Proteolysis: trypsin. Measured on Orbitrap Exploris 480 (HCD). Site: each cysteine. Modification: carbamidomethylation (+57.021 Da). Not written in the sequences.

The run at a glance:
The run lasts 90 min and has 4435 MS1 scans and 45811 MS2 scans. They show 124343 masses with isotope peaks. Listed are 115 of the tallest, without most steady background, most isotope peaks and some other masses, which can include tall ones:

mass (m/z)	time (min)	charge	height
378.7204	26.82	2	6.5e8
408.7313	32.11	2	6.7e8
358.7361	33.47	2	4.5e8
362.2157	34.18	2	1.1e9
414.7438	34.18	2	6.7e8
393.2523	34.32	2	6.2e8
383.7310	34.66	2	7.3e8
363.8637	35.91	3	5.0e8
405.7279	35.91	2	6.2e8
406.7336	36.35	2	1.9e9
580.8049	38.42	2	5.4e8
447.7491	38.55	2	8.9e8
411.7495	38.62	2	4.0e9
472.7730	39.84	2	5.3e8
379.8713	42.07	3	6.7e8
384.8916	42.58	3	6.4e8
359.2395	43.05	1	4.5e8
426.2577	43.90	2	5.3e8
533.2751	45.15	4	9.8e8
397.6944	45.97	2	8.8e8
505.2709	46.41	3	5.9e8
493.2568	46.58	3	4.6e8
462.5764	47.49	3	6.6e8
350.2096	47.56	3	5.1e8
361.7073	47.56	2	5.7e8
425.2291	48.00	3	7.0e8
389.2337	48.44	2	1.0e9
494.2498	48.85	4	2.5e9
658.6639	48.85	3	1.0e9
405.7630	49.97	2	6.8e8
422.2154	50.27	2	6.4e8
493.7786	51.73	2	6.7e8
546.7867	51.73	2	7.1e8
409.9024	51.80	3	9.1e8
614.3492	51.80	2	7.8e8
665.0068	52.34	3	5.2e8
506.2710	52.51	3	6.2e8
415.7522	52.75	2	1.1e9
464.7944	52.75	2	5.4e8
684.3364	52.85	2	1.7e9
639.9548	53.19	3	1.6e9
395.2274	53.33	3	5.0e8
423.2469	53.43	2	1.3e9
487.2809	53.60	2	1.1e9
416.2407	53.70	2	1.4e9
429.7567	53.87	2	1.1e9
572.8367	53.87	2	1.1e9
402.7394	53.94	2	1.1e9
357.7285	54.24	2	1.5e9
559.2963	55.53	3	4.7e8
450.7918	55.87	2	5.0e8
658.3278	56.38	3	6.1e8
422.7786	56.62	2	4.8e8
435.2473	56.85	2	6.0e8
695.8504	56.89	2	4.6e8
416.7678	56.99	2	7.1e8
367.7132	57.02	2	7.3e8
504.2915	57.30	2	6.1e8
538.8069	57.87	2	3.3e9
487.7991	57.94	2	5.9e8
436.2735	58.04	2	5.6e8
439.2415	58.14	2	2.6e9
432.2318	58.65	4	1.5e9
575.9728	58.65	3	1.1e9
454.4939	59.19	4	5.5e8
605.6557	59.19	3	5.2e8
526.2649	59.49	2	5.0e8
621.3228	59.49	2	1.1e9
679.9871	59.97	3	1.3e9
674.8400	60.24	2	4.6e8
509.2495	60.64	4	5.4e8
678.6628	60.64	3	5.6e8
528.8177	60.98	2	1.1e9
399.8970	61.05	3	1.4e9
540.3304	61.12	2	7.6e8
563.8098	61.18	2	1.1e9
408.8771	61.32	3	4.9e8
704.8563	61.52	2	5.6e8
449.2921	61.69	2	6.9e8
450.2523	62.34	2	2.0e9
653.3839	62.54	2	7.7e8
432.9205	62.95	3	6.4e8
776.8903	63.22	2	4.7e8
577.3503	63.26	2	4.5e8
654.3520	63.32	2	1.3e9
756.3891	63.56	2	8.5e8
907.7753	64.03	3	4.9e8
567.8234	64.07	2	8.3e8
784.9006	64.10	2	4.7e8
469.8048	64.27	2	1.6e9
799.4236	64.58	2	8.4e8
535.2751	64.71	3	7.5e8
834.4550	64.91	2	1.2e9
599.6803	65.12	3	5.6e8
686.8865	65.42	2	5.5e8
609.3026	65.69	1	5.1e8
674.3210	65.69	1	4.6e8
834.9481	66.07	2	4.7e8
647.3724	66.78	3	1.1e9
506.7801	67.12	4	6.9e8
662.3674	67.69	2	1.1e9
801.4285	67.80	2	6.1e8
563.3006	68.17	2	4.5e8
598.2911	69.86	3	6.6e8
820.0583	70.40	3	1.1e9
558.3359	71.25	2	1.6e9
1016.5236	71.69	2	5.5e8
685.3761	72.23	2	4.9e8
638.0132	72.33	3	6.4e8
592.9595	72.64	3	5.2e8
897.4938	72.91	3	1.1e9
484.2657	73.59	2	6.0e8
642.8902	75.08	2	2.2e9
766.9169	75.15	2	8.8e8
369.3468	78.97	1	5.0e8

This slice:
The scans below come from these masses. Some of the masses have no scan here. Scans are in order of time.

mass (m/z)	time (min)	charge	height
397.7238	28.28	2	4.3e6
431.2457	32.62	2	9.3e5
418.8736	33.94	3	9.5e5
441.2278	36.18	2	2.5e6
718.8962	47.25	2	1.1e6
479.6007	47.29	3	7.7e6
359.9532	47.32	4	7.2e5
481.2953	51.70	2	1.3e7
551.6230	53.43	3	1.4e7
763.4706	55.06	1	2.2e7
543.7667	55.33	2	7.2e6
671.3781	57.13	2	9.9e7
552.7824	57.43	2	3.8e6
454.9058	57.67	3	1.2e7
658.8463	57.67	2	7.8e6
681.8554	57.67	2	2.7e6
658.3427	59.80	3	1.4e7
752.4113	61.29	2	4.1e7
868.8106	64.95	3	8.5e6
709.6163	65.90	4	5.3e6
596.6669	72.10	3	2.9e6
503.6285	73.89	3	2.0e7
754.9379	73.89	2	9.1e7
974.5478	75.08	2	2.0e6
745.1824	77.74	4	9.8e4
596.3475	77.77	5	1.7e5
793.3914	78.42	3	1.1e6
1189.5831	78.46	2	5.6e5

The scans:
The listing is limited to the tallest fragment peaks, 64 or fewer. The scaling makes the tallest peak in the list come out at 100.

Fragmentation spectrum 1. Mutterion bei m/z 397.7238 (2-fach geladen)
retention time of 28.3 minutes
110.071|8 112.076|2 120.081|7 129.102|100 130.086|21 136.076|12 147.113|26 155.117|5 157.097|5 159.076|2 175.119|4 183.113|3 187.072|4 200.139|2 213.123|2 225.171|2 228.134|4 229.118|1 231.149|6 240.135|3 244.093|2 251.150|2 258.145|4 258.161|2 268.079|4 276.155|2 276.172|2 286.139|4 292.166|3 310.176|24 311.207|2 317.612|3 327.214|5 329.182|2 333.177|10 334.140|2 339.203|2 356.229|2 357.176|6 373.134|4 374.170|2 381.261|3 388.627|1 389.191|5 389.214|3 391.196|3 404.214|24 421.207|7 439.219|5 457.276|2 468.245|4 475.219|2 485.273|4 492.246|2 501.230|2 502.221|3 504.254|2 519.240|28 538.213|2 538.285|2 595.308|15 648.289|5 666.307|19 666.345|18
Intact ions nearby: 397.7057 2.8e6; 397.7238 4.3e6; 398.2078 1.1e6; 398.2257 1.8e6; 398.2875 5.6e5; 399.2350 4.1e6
What each peak is: {"147.11": "y_1 +K", "310.18": "y_2 +Y", "439.22": "y_3 +E", "538.29": "y_4 +V", "595.31": "y_5 +G", "666.35": "y_6 +A", "200.14": "b_2 +KA", "356.23": "b_4 +GV", "485.27": "b_5 +E", "129.10": "y_1-H2O", "130.09": "y_1-NH3", "292.17": "y_2-H2O", "421.21": "y_3-H2O", "183.11": "b_2-NH3", "240.14": "b_3-NH3", "339.20": "b_4-NH3", "468.25": "b_5-NH3", "457.28": "a_5", "389.21": "p-NH3²⁺", "228.13": "int AGV", "286.14": "int GVE", "357.18": "int AGVE", "136.08": "Y immonium"}
Possible identities:
1. KAGVEYK: almost certain, 99%

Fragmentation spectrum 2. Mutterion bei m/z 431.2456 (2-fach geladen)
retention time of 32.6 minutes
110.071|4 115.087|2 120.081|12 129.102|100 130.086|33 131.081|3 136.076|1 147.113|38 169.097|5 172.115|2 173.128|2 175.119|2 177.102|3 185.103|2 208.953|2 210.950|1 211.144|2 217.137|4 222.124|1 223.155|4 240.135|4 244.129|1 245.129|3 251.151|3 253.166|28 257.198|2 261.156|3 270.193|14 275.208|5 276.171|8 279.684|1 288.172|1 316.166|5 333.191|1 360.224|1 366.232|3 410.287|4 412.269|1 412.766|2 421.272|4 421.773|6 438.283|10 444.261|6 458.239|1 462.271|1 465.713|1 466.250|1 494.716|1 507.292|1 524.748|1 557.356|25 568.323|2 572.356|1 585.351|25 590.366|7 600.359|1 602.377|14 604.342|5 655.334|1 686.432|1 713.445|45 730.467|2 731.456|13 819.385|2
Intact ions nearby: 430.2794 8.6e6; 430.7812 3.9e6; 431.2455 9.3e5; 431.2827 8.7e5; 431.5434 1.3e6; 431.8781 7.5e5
What each peak is: none made
Possible identities: unassigned

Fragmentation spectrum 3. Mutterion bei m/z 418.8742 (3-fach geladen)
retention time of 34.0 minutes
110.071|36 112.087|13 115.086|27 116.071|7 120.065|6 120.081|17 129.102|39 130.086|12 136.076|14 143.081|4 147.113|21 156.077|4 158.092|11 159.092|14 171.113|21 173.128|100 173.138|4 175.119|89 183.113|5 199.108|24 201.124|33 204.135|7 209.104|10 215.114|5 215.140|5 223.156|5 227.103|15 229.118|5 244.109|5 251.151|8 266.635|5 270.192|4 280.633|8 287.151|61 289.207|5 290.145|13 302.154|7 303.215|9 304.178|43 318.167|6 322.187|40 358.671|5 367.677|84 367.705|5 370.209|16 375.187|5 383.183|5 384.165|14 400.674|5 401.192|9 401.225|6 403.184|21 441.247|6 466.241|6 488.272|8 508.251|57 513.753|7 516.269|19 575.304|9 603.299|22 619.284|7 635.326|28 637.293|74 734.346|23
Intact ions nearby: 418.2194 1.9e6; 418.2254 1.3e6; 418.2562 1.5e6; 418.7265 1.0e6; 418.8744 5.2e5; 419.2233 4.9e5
What each peak is: none made
Possible identities: unidentified

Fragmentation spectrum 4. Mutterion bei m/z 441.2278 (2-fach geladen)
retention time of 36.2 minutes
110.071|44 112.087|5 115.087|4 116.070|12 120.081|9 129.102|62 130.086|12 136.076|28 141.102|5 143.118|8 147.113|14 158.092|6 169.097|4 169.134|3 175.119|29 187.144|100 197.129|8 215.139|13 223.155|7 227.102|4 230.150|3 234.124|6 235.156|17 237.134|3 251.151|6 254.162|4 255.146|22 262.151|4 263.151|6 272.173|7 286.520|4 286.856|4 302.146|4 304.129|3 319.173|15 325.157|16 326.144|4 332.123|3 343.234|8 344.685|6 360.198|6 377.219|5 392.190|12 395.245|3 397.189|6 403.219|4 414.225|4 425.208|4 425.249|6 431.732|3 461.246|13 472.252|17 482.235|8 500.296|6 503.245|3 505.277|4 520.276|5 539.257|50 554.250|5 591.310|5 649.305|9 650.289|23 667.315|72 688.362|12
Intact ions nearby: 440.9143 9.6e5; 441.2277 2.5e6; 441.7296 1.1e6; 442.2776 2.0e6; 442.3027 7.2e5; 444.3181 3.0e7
What each peak is: {"175.12": "y_1 +R", "262.15": "y_2 +S", "319.17": "y_3 +G", "482.24": "y_4 +Y", "539.26": "y_5 +G", "667.32": "y_6 +Q", "215.14": "b_2 +TL", "158.09": "y_1-NH3", "302.15": "y_3-NH3", "649.31": "y_6-H2O", "650.29": "y_6-NH3", "325.16": "y_6-H2O²⁺", "197.13": "b_2-H2O", "187.14": "a_2", "112.09": "R-NH3 immonium", "136.08": "Y immonium"}
Possible identities:
1. TLQGYGSR: almost certain, 99%

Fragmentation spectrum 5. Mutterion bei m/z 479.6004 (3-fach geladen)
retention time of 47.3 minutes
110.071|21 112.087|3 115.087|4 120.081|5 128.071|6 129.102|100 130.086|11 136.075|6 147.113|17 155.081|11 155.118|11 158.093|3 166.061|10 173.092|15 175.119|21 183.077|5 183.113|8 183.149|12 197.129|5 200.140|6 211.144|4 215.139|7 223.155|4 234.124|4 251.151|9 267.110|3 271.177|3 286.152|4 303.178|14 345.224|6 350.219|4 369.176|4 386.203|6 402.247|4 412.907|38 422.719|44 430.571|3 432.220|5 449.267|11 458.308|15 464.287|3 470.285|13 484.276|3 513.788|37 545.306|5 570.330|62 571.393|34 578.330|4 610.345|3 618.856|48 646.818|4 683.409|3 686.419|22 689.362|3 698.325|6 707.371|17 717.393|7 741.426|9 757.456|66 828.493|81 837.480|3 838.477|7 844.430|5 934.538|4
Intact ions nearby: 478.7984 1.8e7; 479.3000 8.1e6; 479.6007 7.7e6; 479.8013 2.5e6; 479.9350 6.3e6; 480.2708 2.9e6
What each peak is: {"175.12": "y_1 +R", "303.18": "y_2 +Q", "432.22": "y_3 +E", "545.31": "y_4 +I", "741.43": "y_6 +PV", "449.27": "y_7²⁺ +R", "513.79": "y_8²⁺ +E", "570.33": "y_9²⁺ +L", "618.86": "y_10²⁺ +P", "412.91": "y_10³⁺", "158.09": "y_1-NH3", "286.15": "y_2-NH3", "610.35": "y_10-NH3²⁺", "183.08": "b_2-H2O", "173.09": "a_2", "112.09": "R-NH3 immonium"}
Possible identities:
1. EAPLERPVIEQR: almost certain, 99%
Probably mixed in: KAADILAVR/2 at m/z 478.80, with b_2 200.14, b_3 271.18, y_3 345.22, b_4 386.20, y_4 458.31, y_5 571.39, b_7 683.41, y_6 686.42, y_7 757.46, y_8 828.49

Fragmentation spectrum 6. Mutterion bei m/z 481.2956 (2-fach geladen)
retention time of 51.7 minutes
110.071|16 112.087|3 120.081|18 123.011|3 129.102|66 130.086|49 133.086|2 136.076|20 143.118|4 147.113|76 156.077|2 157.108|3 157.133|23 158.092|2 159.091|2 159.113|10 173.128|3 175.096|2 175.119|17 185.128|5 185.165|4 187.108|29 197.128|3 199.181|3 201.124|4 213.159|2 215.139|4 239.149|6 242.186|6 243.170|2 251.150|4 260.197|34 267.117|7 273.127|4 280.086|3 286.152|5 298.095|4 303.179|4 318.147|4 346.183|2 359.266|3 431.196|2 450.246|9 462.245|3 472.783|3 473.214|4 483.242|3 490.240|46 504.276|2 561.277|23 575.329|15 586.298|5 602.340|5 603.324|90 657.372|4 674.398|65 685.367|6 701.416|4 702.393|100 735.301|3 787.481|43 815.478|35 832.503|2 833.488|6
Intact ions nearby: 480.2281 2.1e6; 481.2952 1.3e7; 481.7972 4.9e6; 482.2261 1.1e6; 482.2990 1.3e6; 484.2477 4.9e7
What each peak is: {"147.11": "y_1 +K", "260.20": "y_2 +L", "359.27": "y_3 +V", "490.24": "b_4", "603.32": "b_5 +I", "702.39": "b_6 +V", "815.48": "b_7 +L", "129.10": "y_1-H2O", "130.09": "y_1-NH3", "242.19": "y_2-H2O", "243.17": "y_2-NH3", "473.21": "b_4-NH3", "586.30": "b_5-NH3", "685.37": "b_6-NH3", "462.25": "a_4", "575.33": "a_5", "674.40": "a_6", "787.48": "a_7", "472.78": "p-NH3²⁺", "185.17": "int IV-CO", "213.16": "int IV", "112.09": "R-NH3 immonium", "120.08": "F immonium"}
Possible identities:
1. RFGEIVLK: almost certain, 99%

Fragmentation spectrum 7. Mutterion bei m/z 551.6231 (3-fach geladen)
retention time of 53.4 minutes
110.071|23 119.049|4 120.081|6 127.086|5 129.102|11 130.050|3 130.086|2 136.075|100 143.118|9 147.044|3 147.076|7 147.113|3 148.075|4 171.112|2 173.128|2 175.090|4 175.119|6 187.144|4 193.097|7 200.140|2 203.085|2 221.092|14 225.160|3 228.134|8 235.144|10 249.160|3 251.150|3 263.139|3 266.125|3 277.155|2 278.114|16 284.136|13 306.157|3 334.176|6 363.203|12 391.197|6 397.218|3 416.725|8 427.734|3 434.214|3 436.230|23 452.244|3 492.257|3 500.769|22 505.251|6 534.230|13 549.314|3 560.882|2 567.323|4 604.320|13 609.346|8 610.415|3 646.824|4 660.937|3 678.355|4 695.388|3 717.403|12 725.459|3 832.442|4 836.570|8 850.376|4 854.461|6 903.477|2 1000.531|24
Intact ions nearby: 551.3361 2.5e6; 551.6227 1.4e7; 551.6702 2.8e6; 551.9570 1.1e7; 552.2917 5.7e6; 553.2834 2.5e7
What each peak is: {"147.08": "y_1 +Q", "284.14": "y_2 +H", "397.22": "y_3 +I", "567.32": "y_5 +AV", "695.39": "y_6 +Q", "832.44": "y_7 +H", "416.73": "y_7²⁺", "903.48": "y_8 +A", "452.24": "y_8²⁺", "1000.53": "y_9 +P", "500.77": "y_9²⁺", "221.09": "b_2 +YG", "278.11": "b_3 +G", "391.20": "b_4 +I", "130.05": "y_1-NH3", "266.13": "y_2-H2O", "678.36": "y_6-NH3", "492.26": "y_9-NH3²⁺", "193.10": "a_2", "363.20": "a_4", "143.12": "int GI-CO", "171.11": "int GI", "228.13": "int GGI", "235.14": "int YV-CO", "249.16": "int IY-CO", "251.15": "int IH", "263.14": "int YV", "277.16": "int IY", "306.16": "int PAH", "334.18": "int GIY", "434.21": "int PAHQ", "436.23": "int HQAV", "505.25": "int PAHQA", "604.32": "int PAHQAV", "110.07": "H immonium", "136.08": "Y immonium"}
Possible identities:
1. YGGIYVPAHQAVIHQ: almost certain, 99%

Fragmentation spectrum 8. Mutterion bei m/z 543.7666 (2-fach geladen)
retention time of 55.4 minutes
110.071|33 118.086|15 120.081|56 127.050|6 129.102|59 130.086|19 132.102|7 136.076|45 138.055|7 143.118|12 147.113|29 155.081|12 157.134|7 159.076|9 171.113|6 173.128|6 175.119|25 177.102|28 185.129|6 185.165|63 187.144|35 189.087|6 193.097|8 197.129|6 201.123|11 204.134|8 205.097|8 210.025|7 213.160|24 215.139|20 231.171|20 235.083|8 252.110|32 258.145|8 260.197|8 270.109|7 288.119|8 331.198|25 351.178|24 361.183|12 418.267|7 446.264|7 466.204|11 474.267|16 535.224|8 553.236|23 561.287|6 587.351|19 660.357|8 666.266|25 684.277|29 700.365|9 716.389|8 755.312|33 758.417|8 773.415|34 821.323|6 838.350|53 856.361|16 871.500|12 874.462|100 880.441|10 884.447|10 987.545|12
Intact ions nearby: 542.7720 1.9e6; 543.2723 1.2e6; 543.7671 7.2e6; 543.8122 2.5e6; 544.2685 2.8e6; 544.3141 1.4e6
What each peak is: {"118.09": "y_1 +V", "231.17": "y_2 +L", "252.11": "b_2 +NH", "351.18": "b_3 +V", "466.20": "b_4 +D", "553.24": "b_5 +S", "684.28": "b_6 +M", "755.31": "b_7 +A", "856.36": "b_8 +T", "213.16": "y_2-H2O", "235.08": "b_2-NH3", "535.22": "b_5-H2O", "666.27": "b_6-H2O", "838.35": "b_8-H2O", "110.07": "H immonium"}
Possible identities:
1. NHVDSMATLV: almost certain, 99%

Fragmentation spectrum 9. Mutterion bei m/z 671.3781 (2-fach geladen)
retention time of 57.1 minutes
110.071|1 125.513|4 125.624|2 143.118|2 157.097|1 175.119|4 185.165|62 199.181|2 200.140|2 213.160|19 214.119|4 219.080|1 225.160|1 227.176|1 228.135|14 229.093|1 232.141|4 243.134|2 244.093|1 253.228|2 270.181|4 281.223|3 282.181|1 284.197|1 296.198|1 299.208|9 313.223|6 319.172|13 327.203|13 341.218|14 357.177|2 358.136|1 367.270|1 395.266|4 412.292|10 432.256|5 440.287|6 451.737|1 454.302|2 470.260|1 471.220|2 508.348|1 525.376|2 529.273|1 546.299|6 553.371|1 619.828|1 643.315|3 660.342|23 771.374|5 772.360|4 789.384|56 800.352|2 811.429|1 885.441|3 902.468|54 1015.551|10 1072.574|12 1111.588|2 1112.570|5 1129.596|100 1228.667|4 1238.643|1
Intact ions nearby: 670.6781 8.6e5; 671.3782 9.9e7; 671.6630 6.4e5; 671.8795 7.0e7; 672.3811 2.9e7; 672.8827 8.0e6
What each peak is: {"175.12": "y_1 +R", "232.14": "y_2 +G", "319.17": "y_3 +S", "432.26": "y_4 +I", "546.30": "y_5 +N", "660.34": "y_6 +N", "789.38": "y_7 +E", "902.47": "y_8 +I", "451.74": "y_8²⁺", "1015.55": "y_9 +L", "1072.57": "y_10 +G", "1129.60": "y_11 +G", "1228.67": "y_12 +V", "213.16": "b_2 +LV", "270.18": "b_3 +G", "327.20": "b_4 +G", "440.29": "b_5 +L", "553.37": "b_6 +I", "529.27": "y_5-NH3", "643.32": "y_6-NH3", "771.37": "y_7-H2O", "772.36": "y_7-NH3", "885.44": "y_8-NH3", "1111.59": "y_11-H2O", "1112.57": "y_11-NH3", "185.17": "a_2", "299.21": "a_4", "412.29": "a_5", "525.38": "a_6", "157.10": "int VG", "199.18": "int LI-CO", "200.14": "int NI-CO", "214.12": "int VGG", "227.18": "int LI", "228.14": "int NI", "229.09": "int NN", "243.13": "int IE", "244.09": "int EN", "284.20": "int GLI", "341.22": "int GGLI", "357.18": "int IEN", "358.14": "int ENN", "470.26": "int LIEN", "471.22": "int IENN"}
Possible identities:
1. LVGGLIENNISGR: almost certain, 99%

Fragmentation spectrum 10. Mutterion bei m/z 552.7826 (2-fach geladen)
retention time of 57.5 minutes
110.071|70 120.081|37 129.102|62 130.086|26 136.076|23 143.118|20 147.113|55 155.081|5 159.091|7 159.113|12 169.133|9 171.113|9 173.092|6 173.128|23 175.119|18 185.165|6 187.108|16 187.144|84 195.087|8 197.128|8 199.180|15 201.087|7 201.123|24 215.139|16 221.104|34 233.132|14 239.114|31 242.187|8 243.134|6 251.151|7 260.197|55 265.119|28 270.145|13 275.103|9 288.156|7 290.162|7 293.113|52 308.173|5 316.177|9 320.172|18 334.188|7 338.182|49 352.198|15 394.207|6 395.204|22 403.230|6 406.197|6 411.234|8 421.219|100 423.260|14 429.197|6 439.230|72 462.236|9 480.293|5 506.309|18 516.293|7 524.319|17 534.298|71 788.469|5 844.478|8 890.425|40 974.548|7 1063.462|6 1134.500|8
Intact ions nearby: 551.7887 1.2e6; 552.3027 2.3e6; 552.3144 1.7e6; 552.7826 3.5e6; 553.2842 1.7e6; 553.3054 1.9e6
What each peak is: {"147.11": "y_1 +K", "462.24": "y_3 +WE", "890.43": "y_7", "215.14": "b_2 +TI", "129.10": "y_1-H2O", "130.09": "y_1-NH3", "197.13": "b_2-H2O", "187.14": "a_2", "159.09": "W immonium"}
Possible identities:
1. TIGLEEWEK: highly likely, 90%

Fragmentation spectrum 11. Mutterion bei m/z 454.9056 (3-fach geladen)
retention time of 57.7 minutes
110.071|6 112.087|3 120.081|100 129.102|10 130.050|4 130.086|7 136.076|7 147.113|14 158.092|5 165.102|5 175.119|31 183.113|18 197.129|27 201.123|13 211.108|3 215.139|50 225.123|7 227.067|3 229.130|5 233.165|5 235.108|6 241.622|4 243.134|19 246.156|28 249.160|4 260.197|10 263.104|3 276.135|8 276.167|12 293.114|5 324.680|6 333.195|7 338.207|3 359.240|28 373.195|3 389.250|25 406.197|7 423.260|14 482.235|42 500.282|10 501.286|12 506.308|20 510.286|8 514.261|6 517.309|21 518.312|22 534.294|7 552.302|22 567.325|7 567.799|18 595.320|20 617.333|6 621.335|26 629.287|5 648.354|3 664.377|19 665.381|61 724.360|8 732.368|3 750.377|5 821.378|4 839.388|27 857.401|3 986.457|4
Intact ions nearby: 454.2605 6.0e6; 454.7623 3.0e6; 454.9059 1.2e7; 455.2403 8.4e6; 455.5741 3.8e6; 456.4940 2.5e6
What each peak is: {"175.12": "y_1 +R", "246.16": "y_2 +A", "359.24": "y_3 +I", "506.31": "y_4 +F", "621.34": "y_5 +D", "750.38": "y_6 +E", "510.29": "y_8²⁺ +RL", "567.80": "y_9²⁺ +D", "617.33": "y_10²⁺ +V", "857.40": "b_7", "158.09": "y_1-NH3", "229.13": "y_2-NH3", "732.37": "y_6-H2O", "211.11": "b_2-H2O", "482.24": "b_4-H2O", "241.62": "b_4-H2O²⁺", "595.32": "b_5-H2O", "724.36": "b_6-H2O", "839.39": "b_7-H2O", "986.46": "b_8-H2O", "201.12": "a_2", "215.14": "int LE-CO", "225.12": "int LE-H2O", "235.11": "int DF-CO", "243.13": "int LE", "263.10": "int DF", "514.26": "int DRLE", "112.09": "R-NH3 immonium", "120.08": "F immonium"}
Possible identities:
1. EVDRLEDFIAR: almost certain, 99%

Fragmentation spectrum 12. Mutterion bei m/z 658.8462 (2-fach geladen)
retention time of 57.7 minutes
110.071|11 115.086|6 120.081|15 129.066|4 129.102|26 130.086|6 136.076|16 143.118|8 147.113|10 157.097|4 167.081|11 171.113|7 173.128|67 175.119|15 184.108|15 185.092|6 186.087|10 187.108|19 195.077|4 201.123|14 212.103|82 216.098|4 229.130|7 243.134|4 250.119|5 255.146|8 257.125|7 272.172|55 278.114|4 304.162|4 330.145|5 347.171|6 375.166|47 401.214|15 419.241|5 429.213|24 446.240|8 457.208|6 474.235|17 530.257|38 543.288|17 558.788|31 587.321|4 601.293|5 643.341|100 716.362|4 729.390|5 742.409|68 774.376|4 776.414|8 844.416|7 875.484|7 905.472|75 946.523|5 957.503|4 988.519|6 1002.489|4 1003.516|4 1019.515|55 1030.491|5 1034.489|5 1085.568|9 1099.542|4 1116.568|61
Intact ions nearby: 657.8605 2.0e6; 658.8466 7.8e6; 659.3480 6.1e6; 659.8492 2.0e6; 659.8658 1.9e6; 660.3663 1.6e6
What each peak is: {"175.12": "y_1 +R", "272.17": "y_2 +P", "401.21": "y_3 +E", "530.26": "y_4 +E", "643.34": "y_5 +L", "742.41": "y_6 +V", "905.47": "y_7 +Y", "1019.52": "y_8 +N", "1116.57": "y_9 +P", "558.79": "y_9²⁺", "201.12": "b_2 +SL", "255.15": "y_2-NH3", "1002.49": "y_8-NH3", "1099.54": "y_9-NH3", "173.13": "a_2", "184.11": "int PN-CO", "212.10": "int PN", "243.13": "int LE", "250.12": "int NY-CO", "278.11": "int NY", "375.17": "int PNY", "474.24": "int PNYV", "587.32": "int PNYVL", "716.36": "int PNYVLE", "136.08": "Y immonium"}
Possible identities:
1. SLPNYVLEEPR: almost certain, 99%

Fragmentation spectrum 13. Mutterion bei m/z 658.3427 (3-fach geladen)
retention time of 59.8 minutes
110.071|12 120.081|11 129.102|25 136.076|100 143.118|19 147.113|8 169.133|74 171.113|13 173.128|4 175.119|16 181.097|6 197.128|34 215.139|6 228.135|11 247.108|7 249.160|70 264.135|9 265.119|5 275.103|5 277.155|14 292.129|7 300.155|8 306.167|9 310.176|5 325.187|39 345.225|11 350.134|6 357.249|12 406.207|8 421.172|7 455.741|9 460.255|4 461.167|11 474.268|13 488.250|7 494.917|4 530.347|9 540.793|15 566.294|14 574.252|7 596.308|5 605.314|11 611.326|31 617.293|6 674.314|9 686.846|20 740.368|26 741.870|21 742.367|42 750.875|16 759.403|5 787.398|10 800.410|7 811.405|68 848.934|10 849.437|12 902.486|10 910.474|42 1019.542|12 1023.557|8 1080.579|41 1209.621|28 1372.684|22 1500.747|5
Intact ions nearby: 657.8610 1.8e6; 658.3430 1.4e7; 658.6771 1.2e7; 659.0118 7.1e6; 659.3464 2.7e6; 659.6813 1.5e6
What each peak is: {"175.12": "y_1 +R", "345.23": "y_3 +AV", "474.27": "y_4 +E", "611.33": "y_5 +H", "306.17": "y_5²⁺", "740.37": "y_6 +E", "811.41": "y_7 +A", "406.21": "y_7²⁺", "910.47": "y_8 +V", "455.74": "y_8²⁺", "1023.56": "y_9 +L", "1080.58": "y_10 +G", "540.79": "y_10²⁺", "1209.62": "y_11 +E", "605.31": "y_11²⁺", "1372.68": "y_12 +Y", "686.85": "y_12²⁺", "1500.75": "y_13 +Q", "750.88": "y_13²⁺", "800.41": "y_14²⁺ +V", "848.93": "y_15²⁺ +P", "566.29": "y_15³⁺", "277.16": "b_2 +YL", "596.31": "y_11-H2O²⁺", "742.37": "y_13-NH3²⁺", "741.87": "b_13-NH3²⁺", "249.16": "a_2", "143.12": "int GL-CO", "169.13": "int PV-CO", "171.11": "int GL", "197.13": "int PV", "228.14": "int VQ", "264.14": "int QY-CO", "292.13": "int QY", "300.16": "int EGL", "325.19": "int PVQ", "350.13": "int YEG", "421.17": "int QYE", "488.25": "int PVQY", "617.29": "int PVQYE", "674.31": "int PVQYEG", "110.07": "H immonium", "136.08": "Y immonium", "849.44": "y_15²⁺ iso1"}
Possible identities:
1. YLPVQYEGLVAEHEAVR: almost certain, 99%

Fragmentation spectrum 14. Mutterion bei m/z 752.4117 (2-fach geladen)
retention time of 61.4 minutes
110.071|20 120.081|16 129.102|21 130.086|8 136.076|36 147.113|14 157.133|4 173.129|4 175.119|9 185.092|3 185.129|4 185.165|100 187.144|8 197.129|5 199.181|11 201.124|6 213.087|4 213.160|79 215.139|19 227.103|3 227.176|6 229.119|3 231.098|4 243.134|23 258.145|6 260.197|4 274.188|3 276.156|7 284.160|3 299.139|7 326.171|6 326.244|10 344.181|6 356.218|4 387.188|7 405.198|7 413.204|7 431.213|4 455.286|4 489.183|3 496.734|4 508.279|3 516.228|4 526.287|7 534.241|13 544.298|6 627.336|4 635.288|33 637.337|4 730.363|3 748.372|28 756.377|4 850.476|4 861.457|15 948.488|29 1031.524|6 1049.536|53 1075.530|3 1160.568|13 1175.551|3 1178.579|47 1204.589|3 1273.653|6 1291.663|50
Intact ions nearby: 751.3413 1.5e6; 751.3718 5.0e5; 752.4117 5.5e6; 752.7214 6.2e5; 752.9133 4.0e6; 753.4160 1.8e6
What each peak is: {"147.11": "y_1 +K", "276.16": "y_2 +E", "405.20": "y_3 +E", "534.24": "y_4 +E", "635.29": "y_5 +T", "748.37": "y_6 +L", "861.46": "y_7 +L", "948.49": "y_8 +S", "1049.54": "y_9 +T", "1178.58": "y_10 +E", "1291.66": "y_11 +I", "213.16": "b_2 +VI", "326.24": "b_3 +I", "455.29": "b_4 +E", "129.10": "y_1-H2O", "130.09": "y_1-NH3", "258.15": "y_2-H2O", "387.19": "y_3-H2O", "516.23": "y_4-H2O", "730.36": "y_6-H2O", "1031.52": "y_9-H2O", "1160.57": "y_10-H2O", "1273.65": "y_11-H2O", "185.17": "a_2", "173.13": "int SL-CO", "187.14": "int LT-CO", "197.13": "int LT-H2O", "199.18": "int II-CO", "201.12": "int SL", "213.09": "int ET-H2O", "215.14": "int LT", "227.18": "int II", "231.10": "int ET", "243.13": "int IE", "326.17": "int IET-H2O", "344.18": "int IET", "356.22": "int IIE", "431.21": "int IETS", "489.18": "int TEEE"}
Possible identities:
1. VIIETSLLTEEEK: almost certain, 99%

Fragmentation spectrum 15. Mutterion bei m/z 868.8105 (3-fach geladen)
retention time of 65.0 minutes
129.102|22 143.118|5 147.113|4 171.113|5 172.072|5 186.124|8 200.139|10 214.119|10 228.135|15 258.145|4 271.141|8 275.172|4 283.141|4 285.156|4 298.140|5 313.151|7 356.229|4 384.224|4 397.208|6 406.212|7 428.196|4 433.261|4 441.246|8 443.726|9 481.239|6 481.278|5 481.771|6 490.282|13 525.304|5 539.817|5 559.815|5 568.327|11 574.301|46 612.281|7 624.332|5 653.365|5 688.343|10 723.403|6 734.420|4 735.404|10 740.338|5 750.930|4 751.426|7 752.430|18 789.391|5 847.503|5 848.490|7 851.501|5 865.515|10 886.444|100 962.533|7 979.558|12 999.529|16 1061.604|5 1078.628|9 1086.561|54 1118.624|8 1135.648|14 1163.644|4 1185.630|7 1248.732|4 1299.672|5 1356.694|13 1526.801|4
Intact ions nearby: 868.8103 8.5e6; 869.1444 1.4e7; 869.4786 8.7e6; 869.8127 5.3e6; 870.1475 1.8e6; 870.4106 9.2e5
What each peak is: {"147.11": "y_1 +K", "275.17": "y_2 +Q", "406.21": "y_3 +M", "574.30": "y_5 +PA", "688.34": "y_6 +N", "789.39": "y_7 +T", "886.44": "y_8 +P", "443.73": "y_8²⁺", "999.53": "y_9 +L", "1086.56": "y_10 +S", "1185.63": "y_11 +V", "1299.67": "y_12 +N", "1356.69": "y_13 +G", "1526.80": "y_15 +GI", "228.14": "b_2 +QV", "356.23": "b_3 +K", "653.37": "b_6 +PEA", "752.43": "b_7 +V", "865.52": "b_8 +I", "433.26": "b_8²⁺", "979.56": "b_9 +N", "490.28": "b_9²⁺", "1078.63": "b_10 +V", "539.82": "b_10²⁺", "1135.65": "b_11 +G", "568.33": "b_11²⁺", "1248.73": "b_12 +I", "129.10": "y_1-H2O", "258.15": "y_2-NH3", "734.42": "b_7-H2O", "847.50": "b_8-H2O", "848.49": "b_8-NH3", "962.53": "b_9-NH3", "481.28": "b_9-H2O²⁺", "481.77": "b_9-NH3²⁺", "1061.60": "b_10-NH3", "1118.62": "b_11-NH3", "559.82": "b_11-NH3²⁺", "750.93": "b_15-H2O²⁺", "751.43": "b_15-NH3²⁺", "200.14": "a_2", "143.12": "int AV-CO", "171.11": "int AV", "172.07": "int GN", "186.12": "int NV-CO", "214.12": "int NV", "271.14": "int NVG", "283.14": "int NPA", "285.16": "int IGN", "298.14": "int PEA", "313.15": "int PTN", "384.22": "int INVG", "397.21": "int PEAV", "428.20": "int PAMQ", "481.24": "int PTNPA", "612.28": "int PTNPAM", "624.33": "int PEAVIN"}
Possible identities:
1. QVKPEAVINVGIGNVSLPTNPAMQK: almost certain, 99%

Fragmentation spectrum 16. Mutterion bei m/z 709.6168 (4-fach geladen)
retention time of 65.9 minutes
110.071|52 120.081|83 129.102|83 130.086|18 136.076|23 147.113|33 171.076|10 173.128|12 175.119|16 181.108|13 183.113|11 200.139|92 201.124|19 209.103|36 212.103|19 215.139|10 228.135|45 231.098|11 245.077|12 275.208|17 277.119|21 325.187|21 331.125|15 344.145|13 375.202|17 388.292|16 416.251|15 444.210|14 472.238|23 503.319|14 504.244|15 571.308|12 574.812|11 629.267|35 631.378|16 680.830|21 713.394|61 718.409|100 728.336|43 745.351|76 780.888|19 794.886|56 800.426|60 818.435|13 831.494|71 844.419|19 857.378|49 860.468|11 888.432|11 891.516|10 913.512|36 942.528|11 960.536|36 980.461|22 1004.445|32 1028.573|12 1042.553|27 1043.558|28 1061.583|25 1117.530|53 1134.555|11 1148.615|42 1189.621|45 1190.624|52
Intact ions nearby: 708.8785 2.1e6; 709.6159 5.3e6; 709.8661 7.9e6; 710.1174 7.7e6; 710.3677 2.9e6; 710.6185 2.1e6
What each peak is: {"147.11": "y_1 +K", "275.21": "y_2 +K", "388.29": "y_3 +L", "503.32": "y_4 +D", "631.38": "y_5 +Q", "718.41": "y_6 +S", "831.49": "y_7 +L", "416.25": "y_7²⁺", "960.54": "y_8 +E", "1061.58": "y_9 +T", "1148.62": "y_10 +S", "574.81": "y_10²⁺", "209.10": "b_2 +HA", "629.27": "b_6", "728.34": "b_7 +V", "857.38": "b_8 +E", "1004.45": "b_9 +F", "1117.53": "b_10 +L", "680.83": "b_12²⁺ +KD", "745.35": "b_13²⁺ +E", "794.89": "b_14²⁺ +V", "844.42": "b_15²⁺ +V", "129.10": "y_1-H2O", "130.09": "y_1-NH3", "942.53": "y_8-H2O", "181.11": "a_2", "173.13": "int LS-CO", "183.11": "int LS-H2O", "201.12": "int LS", "231.10": "int TE", "245.08": "int DE", "277.12": "int EF", "331.13": "int SQD", "344.15": "int DEV", "444.21": "int LSQD", "472.24": "int KDEV", "110.07": "H immonium", "120.08": "F immonium"}
Possible identities:
1. HAESFGVEFLKDEVVSTELSQDLKK: almost certain, 99%
Probably mixed in: NIFELSPEGALAR/2 at m/z 708.88, with y_1 175.12, b_2 228.14, b_3 375.20, b_4 504.24, y_7 713.39, y_8 800.43, y_9 913.51, y_10 1042.55, y_11 1189.62

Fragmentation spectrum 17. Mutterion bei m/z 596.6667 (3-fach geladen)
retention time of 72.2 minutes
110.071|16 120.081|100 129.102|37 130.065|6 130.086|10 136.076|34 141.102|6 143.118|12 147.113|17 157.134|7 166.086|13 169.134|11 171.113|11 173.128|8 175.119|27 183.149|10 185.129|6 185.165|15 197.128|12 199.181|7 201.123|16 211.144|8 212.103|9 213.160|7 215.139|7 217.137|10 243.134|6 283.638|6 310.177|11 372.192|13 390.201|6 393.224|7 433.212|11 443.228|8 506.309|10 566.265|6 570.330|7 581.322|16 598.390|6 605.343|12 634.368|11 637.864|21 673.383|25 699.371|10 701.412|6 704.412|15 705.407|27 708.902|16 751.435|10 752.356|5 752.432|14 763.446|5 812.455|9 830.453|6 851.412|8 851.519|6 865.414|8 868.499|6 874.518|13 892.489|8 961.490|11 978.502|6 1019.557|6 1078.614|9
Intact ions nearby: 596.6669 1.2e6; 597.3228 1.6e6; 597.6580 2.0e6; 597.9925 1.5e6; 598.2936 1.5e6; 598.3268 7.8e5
What each peak is: {"175.12": "y_1 +R", "581.32": "y_9²⁺", "637.86": "y_10²⁺ +I", "673.38": "y_11²⁺ +A", "708.90": "y_12²⁺ +A", "372.19": "b_3 +(-17.03)-QLF", "443.23": "b_4 +A", "868.50": "y_7-NH3", "197.13": "a_2", "390.20": "int IFE", "120.08": "F immonium"}
Possible identities:
1. (-17.03)-QLFAAIFESERPLKR: more likely than not, 75%
Probably mixed in: IGFGLVTVMVR/2 at m/z 596.35, with b_2 171.11, y_5 605.34, y_6 704.41, y_8 874.52, y_10 1078.61

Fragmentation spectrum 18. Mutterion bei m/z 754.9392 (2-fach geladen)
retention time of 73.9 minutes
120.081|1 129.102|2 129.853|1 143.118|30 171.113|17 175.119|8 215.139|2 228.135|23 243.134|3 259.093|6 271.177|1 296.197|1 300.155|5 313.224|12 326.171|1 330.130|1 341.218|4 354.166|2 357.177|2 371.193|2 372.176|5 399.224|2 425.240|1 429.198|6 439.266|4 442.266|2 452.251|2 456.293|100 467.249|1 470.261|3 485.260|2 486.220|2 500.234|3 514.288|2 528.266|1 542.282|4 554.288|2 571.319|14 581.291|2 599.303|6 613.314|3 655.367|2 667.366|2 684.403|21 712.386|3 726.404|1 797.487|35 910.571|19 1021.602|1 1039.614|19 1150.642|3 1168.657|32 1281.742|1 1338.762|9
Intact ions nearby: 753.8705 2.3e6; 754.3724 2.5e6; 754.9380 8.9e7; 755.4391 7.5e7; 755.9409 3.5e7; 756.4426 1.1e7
What each peak is: {"175.12": "y_1 +R", "456.29": "y_4 +PAL", "571.32": "y_5 +D", "684.40": "y_6 +L", "797.49": "y_7 +L", "910.57": "y_8 +I", "1039.61": "y_9 +E", "1168.66": "y_10 +E", "1281.74": "y_11 +I", "1338.76": "y_12 +G", "171.11": "b_2 +AV", "228.14": "b_3 +G", "341.22": "b_4 +I", "470.26": "b_5 +E", "599.30": "b_6 +E", "712.39": "b_7 +I", "1150.64": "b_11", "271.18": "y_2-NH3", "439.27": "y_4-NH3", "554.29": "y_5-NH3", "1021.60": "y_9-H2O", "452.25": "b_5-H2O", "581.29": "b_6-H2O", "143.12": "a_2", "313.22": "a_4", "442.27": "a_5", "215.14": "int IE-CO", "243.13": "int IE", "259.09": "int EE", "300.16": "int GIE", "326.17": "int LDP", "354.17": "int IEE-H2O", "372.18": "int IEE", "399.22": "int VGIE", "429.20": "int GIEE", "485.26": "int IEEI"}
Possible identities:
1. AVGIEEILLDPALR: almost certain, 99%

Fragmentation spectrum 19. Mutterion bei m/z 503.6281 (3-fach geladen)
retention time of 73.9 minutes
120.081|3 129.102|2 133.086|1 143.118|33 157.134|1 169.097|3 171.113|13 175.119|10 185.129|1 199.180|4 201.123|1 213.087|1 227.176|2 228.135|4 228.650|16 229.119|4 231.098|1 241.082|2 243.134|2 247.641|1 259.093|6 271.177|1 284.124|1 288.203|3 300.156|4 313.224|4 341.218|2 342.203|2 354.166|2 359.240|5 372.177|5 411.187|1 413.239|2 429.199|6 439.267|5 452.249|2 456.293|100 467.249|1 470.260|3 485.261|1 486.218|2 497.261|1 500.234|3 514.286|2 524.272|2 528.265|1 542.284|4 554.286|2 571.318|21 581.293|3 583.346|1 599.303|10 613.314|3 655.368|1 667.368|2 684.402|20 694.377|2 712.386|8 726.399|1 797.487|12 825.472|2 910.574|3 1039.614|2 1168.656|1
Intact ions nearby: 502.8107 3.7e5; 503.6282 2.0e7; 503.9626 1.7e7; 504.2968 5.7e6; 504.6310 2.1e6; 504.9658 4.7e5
The same neutral mass as scan 18, in a different charge state and at about the same time. Shared peaks include scan 18's y_1, y_4, y_5, y_6, y_7, y_8, y_9 and y_10.
What each peak is: {"175.12": "y_1 +R", "288.20": "y_2 +L", "359.24": "y_3 +A", "456.29": "y_4 +P", "228.65": "y_4²⁺", "571.32": "y_5 +D", "684.40": "y_6 +L", "797.49": "y_7 +L", "910.57": "y_8 +I", "1039.61": "y_9 +E", "1168.66": "y_10 +E", "171.11": "b_2 +AV", "228.14": "b_3 +G", "341.22": "b_4 +I", "470.26": "b_5 +E", "599.30": "b_6 +E", "712.39": "b_7 +I", "825.47": "b_8 +L", "271.18": "y_2-NH3", "439.27": "y_4-NH3", "452.25": "b_5-H2O", "581.29": "b_6-H2O", "694.38": "b_7-H2O", "143.12": "a_2", "313.22": "a_4", "157.13": "int AL-CO", "169.10": "int PA", "185.13": "int AL", "199.18": "int IL-CO", "201.12": "int LD-CO", "213.09": "int DP", "227.18": "int IL", "229.12": "int LD", "231.10": "int EE-CO", "241.08": "int EE-H2O", "243.13": "int IE", "259.09": "int EE", "284.12": "int DPA", "300.16": "int GIE", "342.20": "int LLD", "354.17": "int IEE-H2O", "372.18": "int IEE", "429.20": "int GIEE", "485.26": "int IEEI"}
Possible identities:
1. AVGIEEILLDPALR: almost certain, 99%

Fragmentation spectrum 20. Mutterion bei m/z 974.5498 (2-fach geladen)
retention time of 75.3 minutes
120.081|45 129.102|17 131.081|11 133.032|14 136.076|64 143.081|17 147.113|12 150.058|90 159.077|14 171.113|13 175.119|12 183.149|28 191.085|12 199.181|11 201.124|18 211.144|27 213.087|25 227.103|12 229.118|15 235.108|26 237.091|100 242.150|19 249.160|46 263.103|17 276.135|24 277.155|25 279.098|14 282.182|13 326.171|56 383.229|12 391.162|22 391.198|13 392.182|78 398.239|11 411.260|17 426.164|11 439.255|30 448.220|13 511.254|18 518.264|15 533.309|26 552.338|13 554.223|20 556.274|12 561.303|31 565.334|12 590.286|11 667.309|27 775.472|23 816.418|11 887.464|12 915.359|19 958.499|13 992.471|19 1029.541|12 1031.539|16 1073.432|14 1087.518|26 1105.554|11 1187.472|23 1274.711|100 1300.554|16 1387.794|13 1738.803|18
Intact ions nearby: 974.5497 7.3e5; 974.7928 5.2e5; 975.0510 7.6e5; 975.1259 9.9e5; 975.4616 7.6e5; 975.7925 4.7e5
What each peak is: {"147.11": "y_1 +K", "1274.71": "y_14", "1387.79": "y_15 +I", "171.11": "b_2 +GI", "242.15": "b_3 +A", "561.30": "b_6 +YGV", "129.10": "y_1-H2O", "533.31": "a_6", "120.08": "F immonium", "136.08": "Y immonium"}
Possible identities:
1. GIAYGVIPGVSSVFAAAAAVK: highly likely, 90%

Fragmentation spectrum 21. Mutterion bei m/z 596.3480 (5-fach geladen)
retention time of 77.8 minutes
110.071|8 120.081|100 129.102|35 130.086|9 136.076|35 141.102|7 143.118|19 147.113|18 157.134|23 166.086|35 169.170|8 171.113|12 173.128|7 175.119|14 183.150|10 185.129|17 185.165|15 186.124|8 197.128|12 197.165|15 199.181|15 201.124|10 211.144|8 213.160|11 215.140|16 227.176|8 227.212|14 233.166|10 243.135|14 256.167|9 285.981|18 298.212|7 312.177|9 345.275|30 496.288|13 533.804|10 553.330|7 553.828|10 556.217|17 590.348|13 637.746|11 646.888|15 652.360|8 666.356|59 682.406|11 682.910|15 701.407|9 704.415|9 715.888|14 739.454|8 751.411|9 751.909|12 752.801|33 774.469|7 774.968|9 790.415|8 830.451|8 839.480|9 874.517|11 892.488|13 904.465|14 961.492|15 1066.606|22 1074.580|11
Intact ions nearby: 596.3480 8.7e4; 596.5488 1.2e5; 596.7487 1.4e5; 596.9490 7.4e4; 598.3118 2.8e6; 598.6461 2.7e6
What each peak is: {"147.11": "y_1 +K", "197.13": "y_3²⁺ +FV", "839.48": "y_7", "1066.61": "y_10 +GAV", "533.80": "y_10²⁺", "590.35": "y_11²⁺ +I", "646.89": "y_12²⁺ +I", "682.41": "y_13²⁺ +A", "774.47": "y_15²⁺ +AL", "243.14": "b_2 +LE", "496.29": "b_10²⁺", "666.36": "b_13²⁺ +PQD", "715.89": "b_14²⁺ +V", "751.41": "b_15²⁺ +A", "129.10": "y_1-H2O", "130.09": "y_1-NH3", "215.14": "a_2", "256.17": "int ALA", "298.21": "int LAI", "120.08": "F immonium", "682.91": "y_13²⁺ iso1", "751.91": "b_15²⁺ iso1", "774.97": "y_15²⁺ iso1"}
Possible identities:
1. LEGKPRPGVGPQDVALAIIGAVFKNGFVK: highly likely, 90%

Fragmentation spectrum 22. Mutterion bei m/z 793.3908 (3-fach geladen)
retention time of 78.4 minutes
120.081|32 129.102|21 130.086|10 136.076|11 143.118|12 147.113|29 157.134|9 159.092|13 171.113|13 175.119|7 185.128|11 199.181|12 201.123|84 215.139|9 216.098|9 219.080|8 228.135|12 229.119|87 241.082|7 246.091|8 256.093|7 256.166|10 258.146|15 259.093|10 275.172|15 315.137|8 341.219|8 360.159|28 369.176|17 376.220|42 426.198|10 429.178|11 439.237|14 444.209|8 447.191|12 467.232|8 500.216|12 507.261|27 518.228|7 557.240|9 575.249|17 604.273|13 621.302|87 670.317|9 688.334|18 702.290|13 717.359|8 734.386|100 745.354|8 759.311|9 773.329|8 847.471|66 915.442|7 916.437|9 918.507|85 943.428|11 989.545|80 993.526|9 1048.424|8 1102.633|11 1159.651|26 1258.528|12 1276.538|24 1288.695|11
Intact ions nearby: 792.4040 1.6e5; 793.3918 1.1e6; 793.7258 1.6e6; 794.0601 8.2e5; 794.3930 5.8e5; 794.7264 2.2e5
What each peak is: {"147.11": "y_1 +K", "275.17": "y_2 +Q", "376.22": "y_3 +T", "507.26": "y_4 +M", "621.30": "y_5 +N", "734.39": "y_6 +L", "847.47": "y_7 +L", "918.51": "y_8 +A", "989.55": "y_9 +A", "1102.63": "y_10 +L", "1159.65": "y_11 +G", "1288.70": "y_12 +E", "229.12": "b_2 +DL", "360.16": "b_3 +M", "447.19": "b_4 +S", "518.23": "b_5 +A", "575.25": "b_6 +G", "688.33": "b_7 +L", "745.35": "b_8 +G", "1276.54": "b_13", "129.10": "y_1-H2O", "130.09": "y_1-NH3", "258.15": "y_2-NH3", "604.27": "y_5-NH3", "717.36": "y_6-NH3", "429.18": "b_4-H2O", "500.22": "b_5-H2O", "557.24": "b_6-H2O", "670.32": "b_7-H2O", "943.43": "b_10-H2O", "1258.53": "b_13-H2O", "201.12": "a_2", "143.12": "int GL-CO", "157.13": "int LA-CO", "171.11": "int GL", "185.13": "int LA", "216.10": "int SAG", "219.08": "int MS", "228.14": "int LN", "241.08": "int EE-H2O", "246.09": "int NM", "256.17": "int LAA", "259.09": "int EE", "341.22": "int LLN"}
Possible identities:
1. DLMSAGLGSEEEGLAALLNMTQK: almost certain, 99%

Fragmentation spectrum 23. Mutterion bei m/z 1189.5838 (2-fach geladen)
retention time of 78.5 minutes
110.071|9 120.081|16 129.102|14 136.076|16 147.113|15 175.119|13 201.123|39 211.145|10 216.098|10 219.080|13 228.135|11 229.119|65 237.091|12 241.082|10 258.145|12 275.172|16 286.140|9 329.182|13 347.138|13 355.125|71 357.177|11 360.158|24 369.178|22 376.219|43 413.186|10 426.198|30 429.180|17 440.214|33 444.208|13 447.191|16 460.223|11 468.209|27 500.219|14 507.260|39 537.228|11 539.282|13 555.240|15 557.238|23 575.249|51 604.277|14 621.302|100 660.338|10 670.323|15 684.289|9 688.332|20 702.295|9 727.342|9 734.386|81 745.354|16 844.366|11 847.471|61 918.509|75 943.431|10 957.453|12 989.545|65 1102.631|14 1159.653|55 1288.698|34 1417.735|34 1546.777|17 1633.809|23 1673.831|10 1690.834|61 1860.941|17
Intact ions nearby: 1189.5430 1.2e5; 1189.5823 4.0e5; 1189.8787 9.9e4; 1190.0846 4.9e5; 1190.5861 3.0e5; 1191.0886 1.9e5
The same neutral mass as scan 22, at another charge and at about the same time. Recurring here: that scan's y_5, y_6, y_7, y_8, y_9, y_10, y_11 and y_12.
What each peak is: {"147.11": "y_1 +K", "275.17": "y_2 +Q", "376.22": "y_3 +T", "507.26": "y_4 +M", "621.30": "y_5 +N", "734.39": "y_6 +L", "847.47": "y_7 +L", "918.51": "y_8 +A", "989.55": "y_9 +A", "1102.63": "y_10 +L", "1159.65": "y_11 +G", "1288.70": "y_12 +E", "1417.74": "y_13 +E", "1546.78": "y_14 +E", "1633.81": "y_15 +S", "1690.83": "y_16 +G", "1860.94": "y_18 +GL", "229.12": "b_2 +DL", "360.16": "b_3 +M", "447.19": "b_4 +S", "575.25": "b_6 +AG", "688.33": "b_7 +L", "745.35": "b_8 +G", "129.10": "y_1-H2O", "258.15": "y_2-NH3", "604.28": "y_5-NH3", "429.18": "b_4-H2O", "500.22": "b_5-H2O", "557.24": "b_6-H2O", "670.32": "b_7-H2O", "727.34": "b_8-H2O", "201.12": "a_2", "660.34": "a_7", "216.10": "int SAG", "219.08": "int MS", "228.14": "int LN", "329.18": "int SAGL", "347.14": "int NMT", "460.22": "int LNMT"}
Possible identities:
1. DLMSAGLGSEEEGLAALLNMTQK: almost certain, 99%

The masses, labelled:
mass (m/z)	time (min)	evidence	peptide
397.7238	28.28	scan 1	KAGVEYK
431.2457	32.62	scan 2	unknown
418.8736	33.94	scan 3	unknown
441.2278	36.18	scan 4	TLQGYGSR
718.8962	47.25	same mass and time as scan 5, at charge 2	EAPLERPVIEQR
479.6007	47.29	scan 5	EAPLERPVIEQR
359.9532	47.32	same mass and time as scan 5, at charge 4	EAPLERPVIEQR
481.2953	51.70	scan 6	RFGEIVLK
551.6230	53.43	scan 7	YGGIYVPAHQAVIHQ
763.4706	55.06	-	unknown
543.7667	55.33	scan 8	NHVDSMATLV
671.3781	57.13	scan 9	LVGGLIENNISGR
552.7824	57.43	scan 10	TIGLEEWEK
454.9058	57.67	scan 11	EVDRLEDFIAR
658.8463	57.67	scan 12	SLPNYVLEEPR
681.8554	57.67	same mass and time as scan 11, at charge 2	EVDRLEDFIAR
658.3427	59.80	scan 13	YLPVQYEGLVAEHEAVR
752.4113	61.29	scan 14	VIIETSLLTEEEK
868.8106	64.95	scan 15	QVKPEAVINVGIGNVSLPTNPAMQK
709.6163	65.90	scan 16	HAESFGVEFLKDEVVSTELSQDLKK
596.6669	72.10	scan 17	(-17.03)-QLFAAIFESERPLKR (uncertain)
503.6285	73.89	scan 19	AVGIEEILLDPALR
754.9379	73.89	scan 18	AVGIEEILLDPALR
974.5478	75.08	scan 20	GIAYGVIPGVSSVFAAAAAVK
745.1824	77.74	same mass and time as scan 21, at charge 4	LEGKPRPGVGPQDVALAIIGAVFKNGFVK
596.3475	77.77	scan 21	LEGKPRPGVGPQDVALAIIGAVFKNGFVK
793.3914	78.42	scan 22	DLMSAGLGSEEEGLAALLNMTQK
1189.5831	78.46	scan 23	DLMSAGLGSEEEGLAALLNMTQK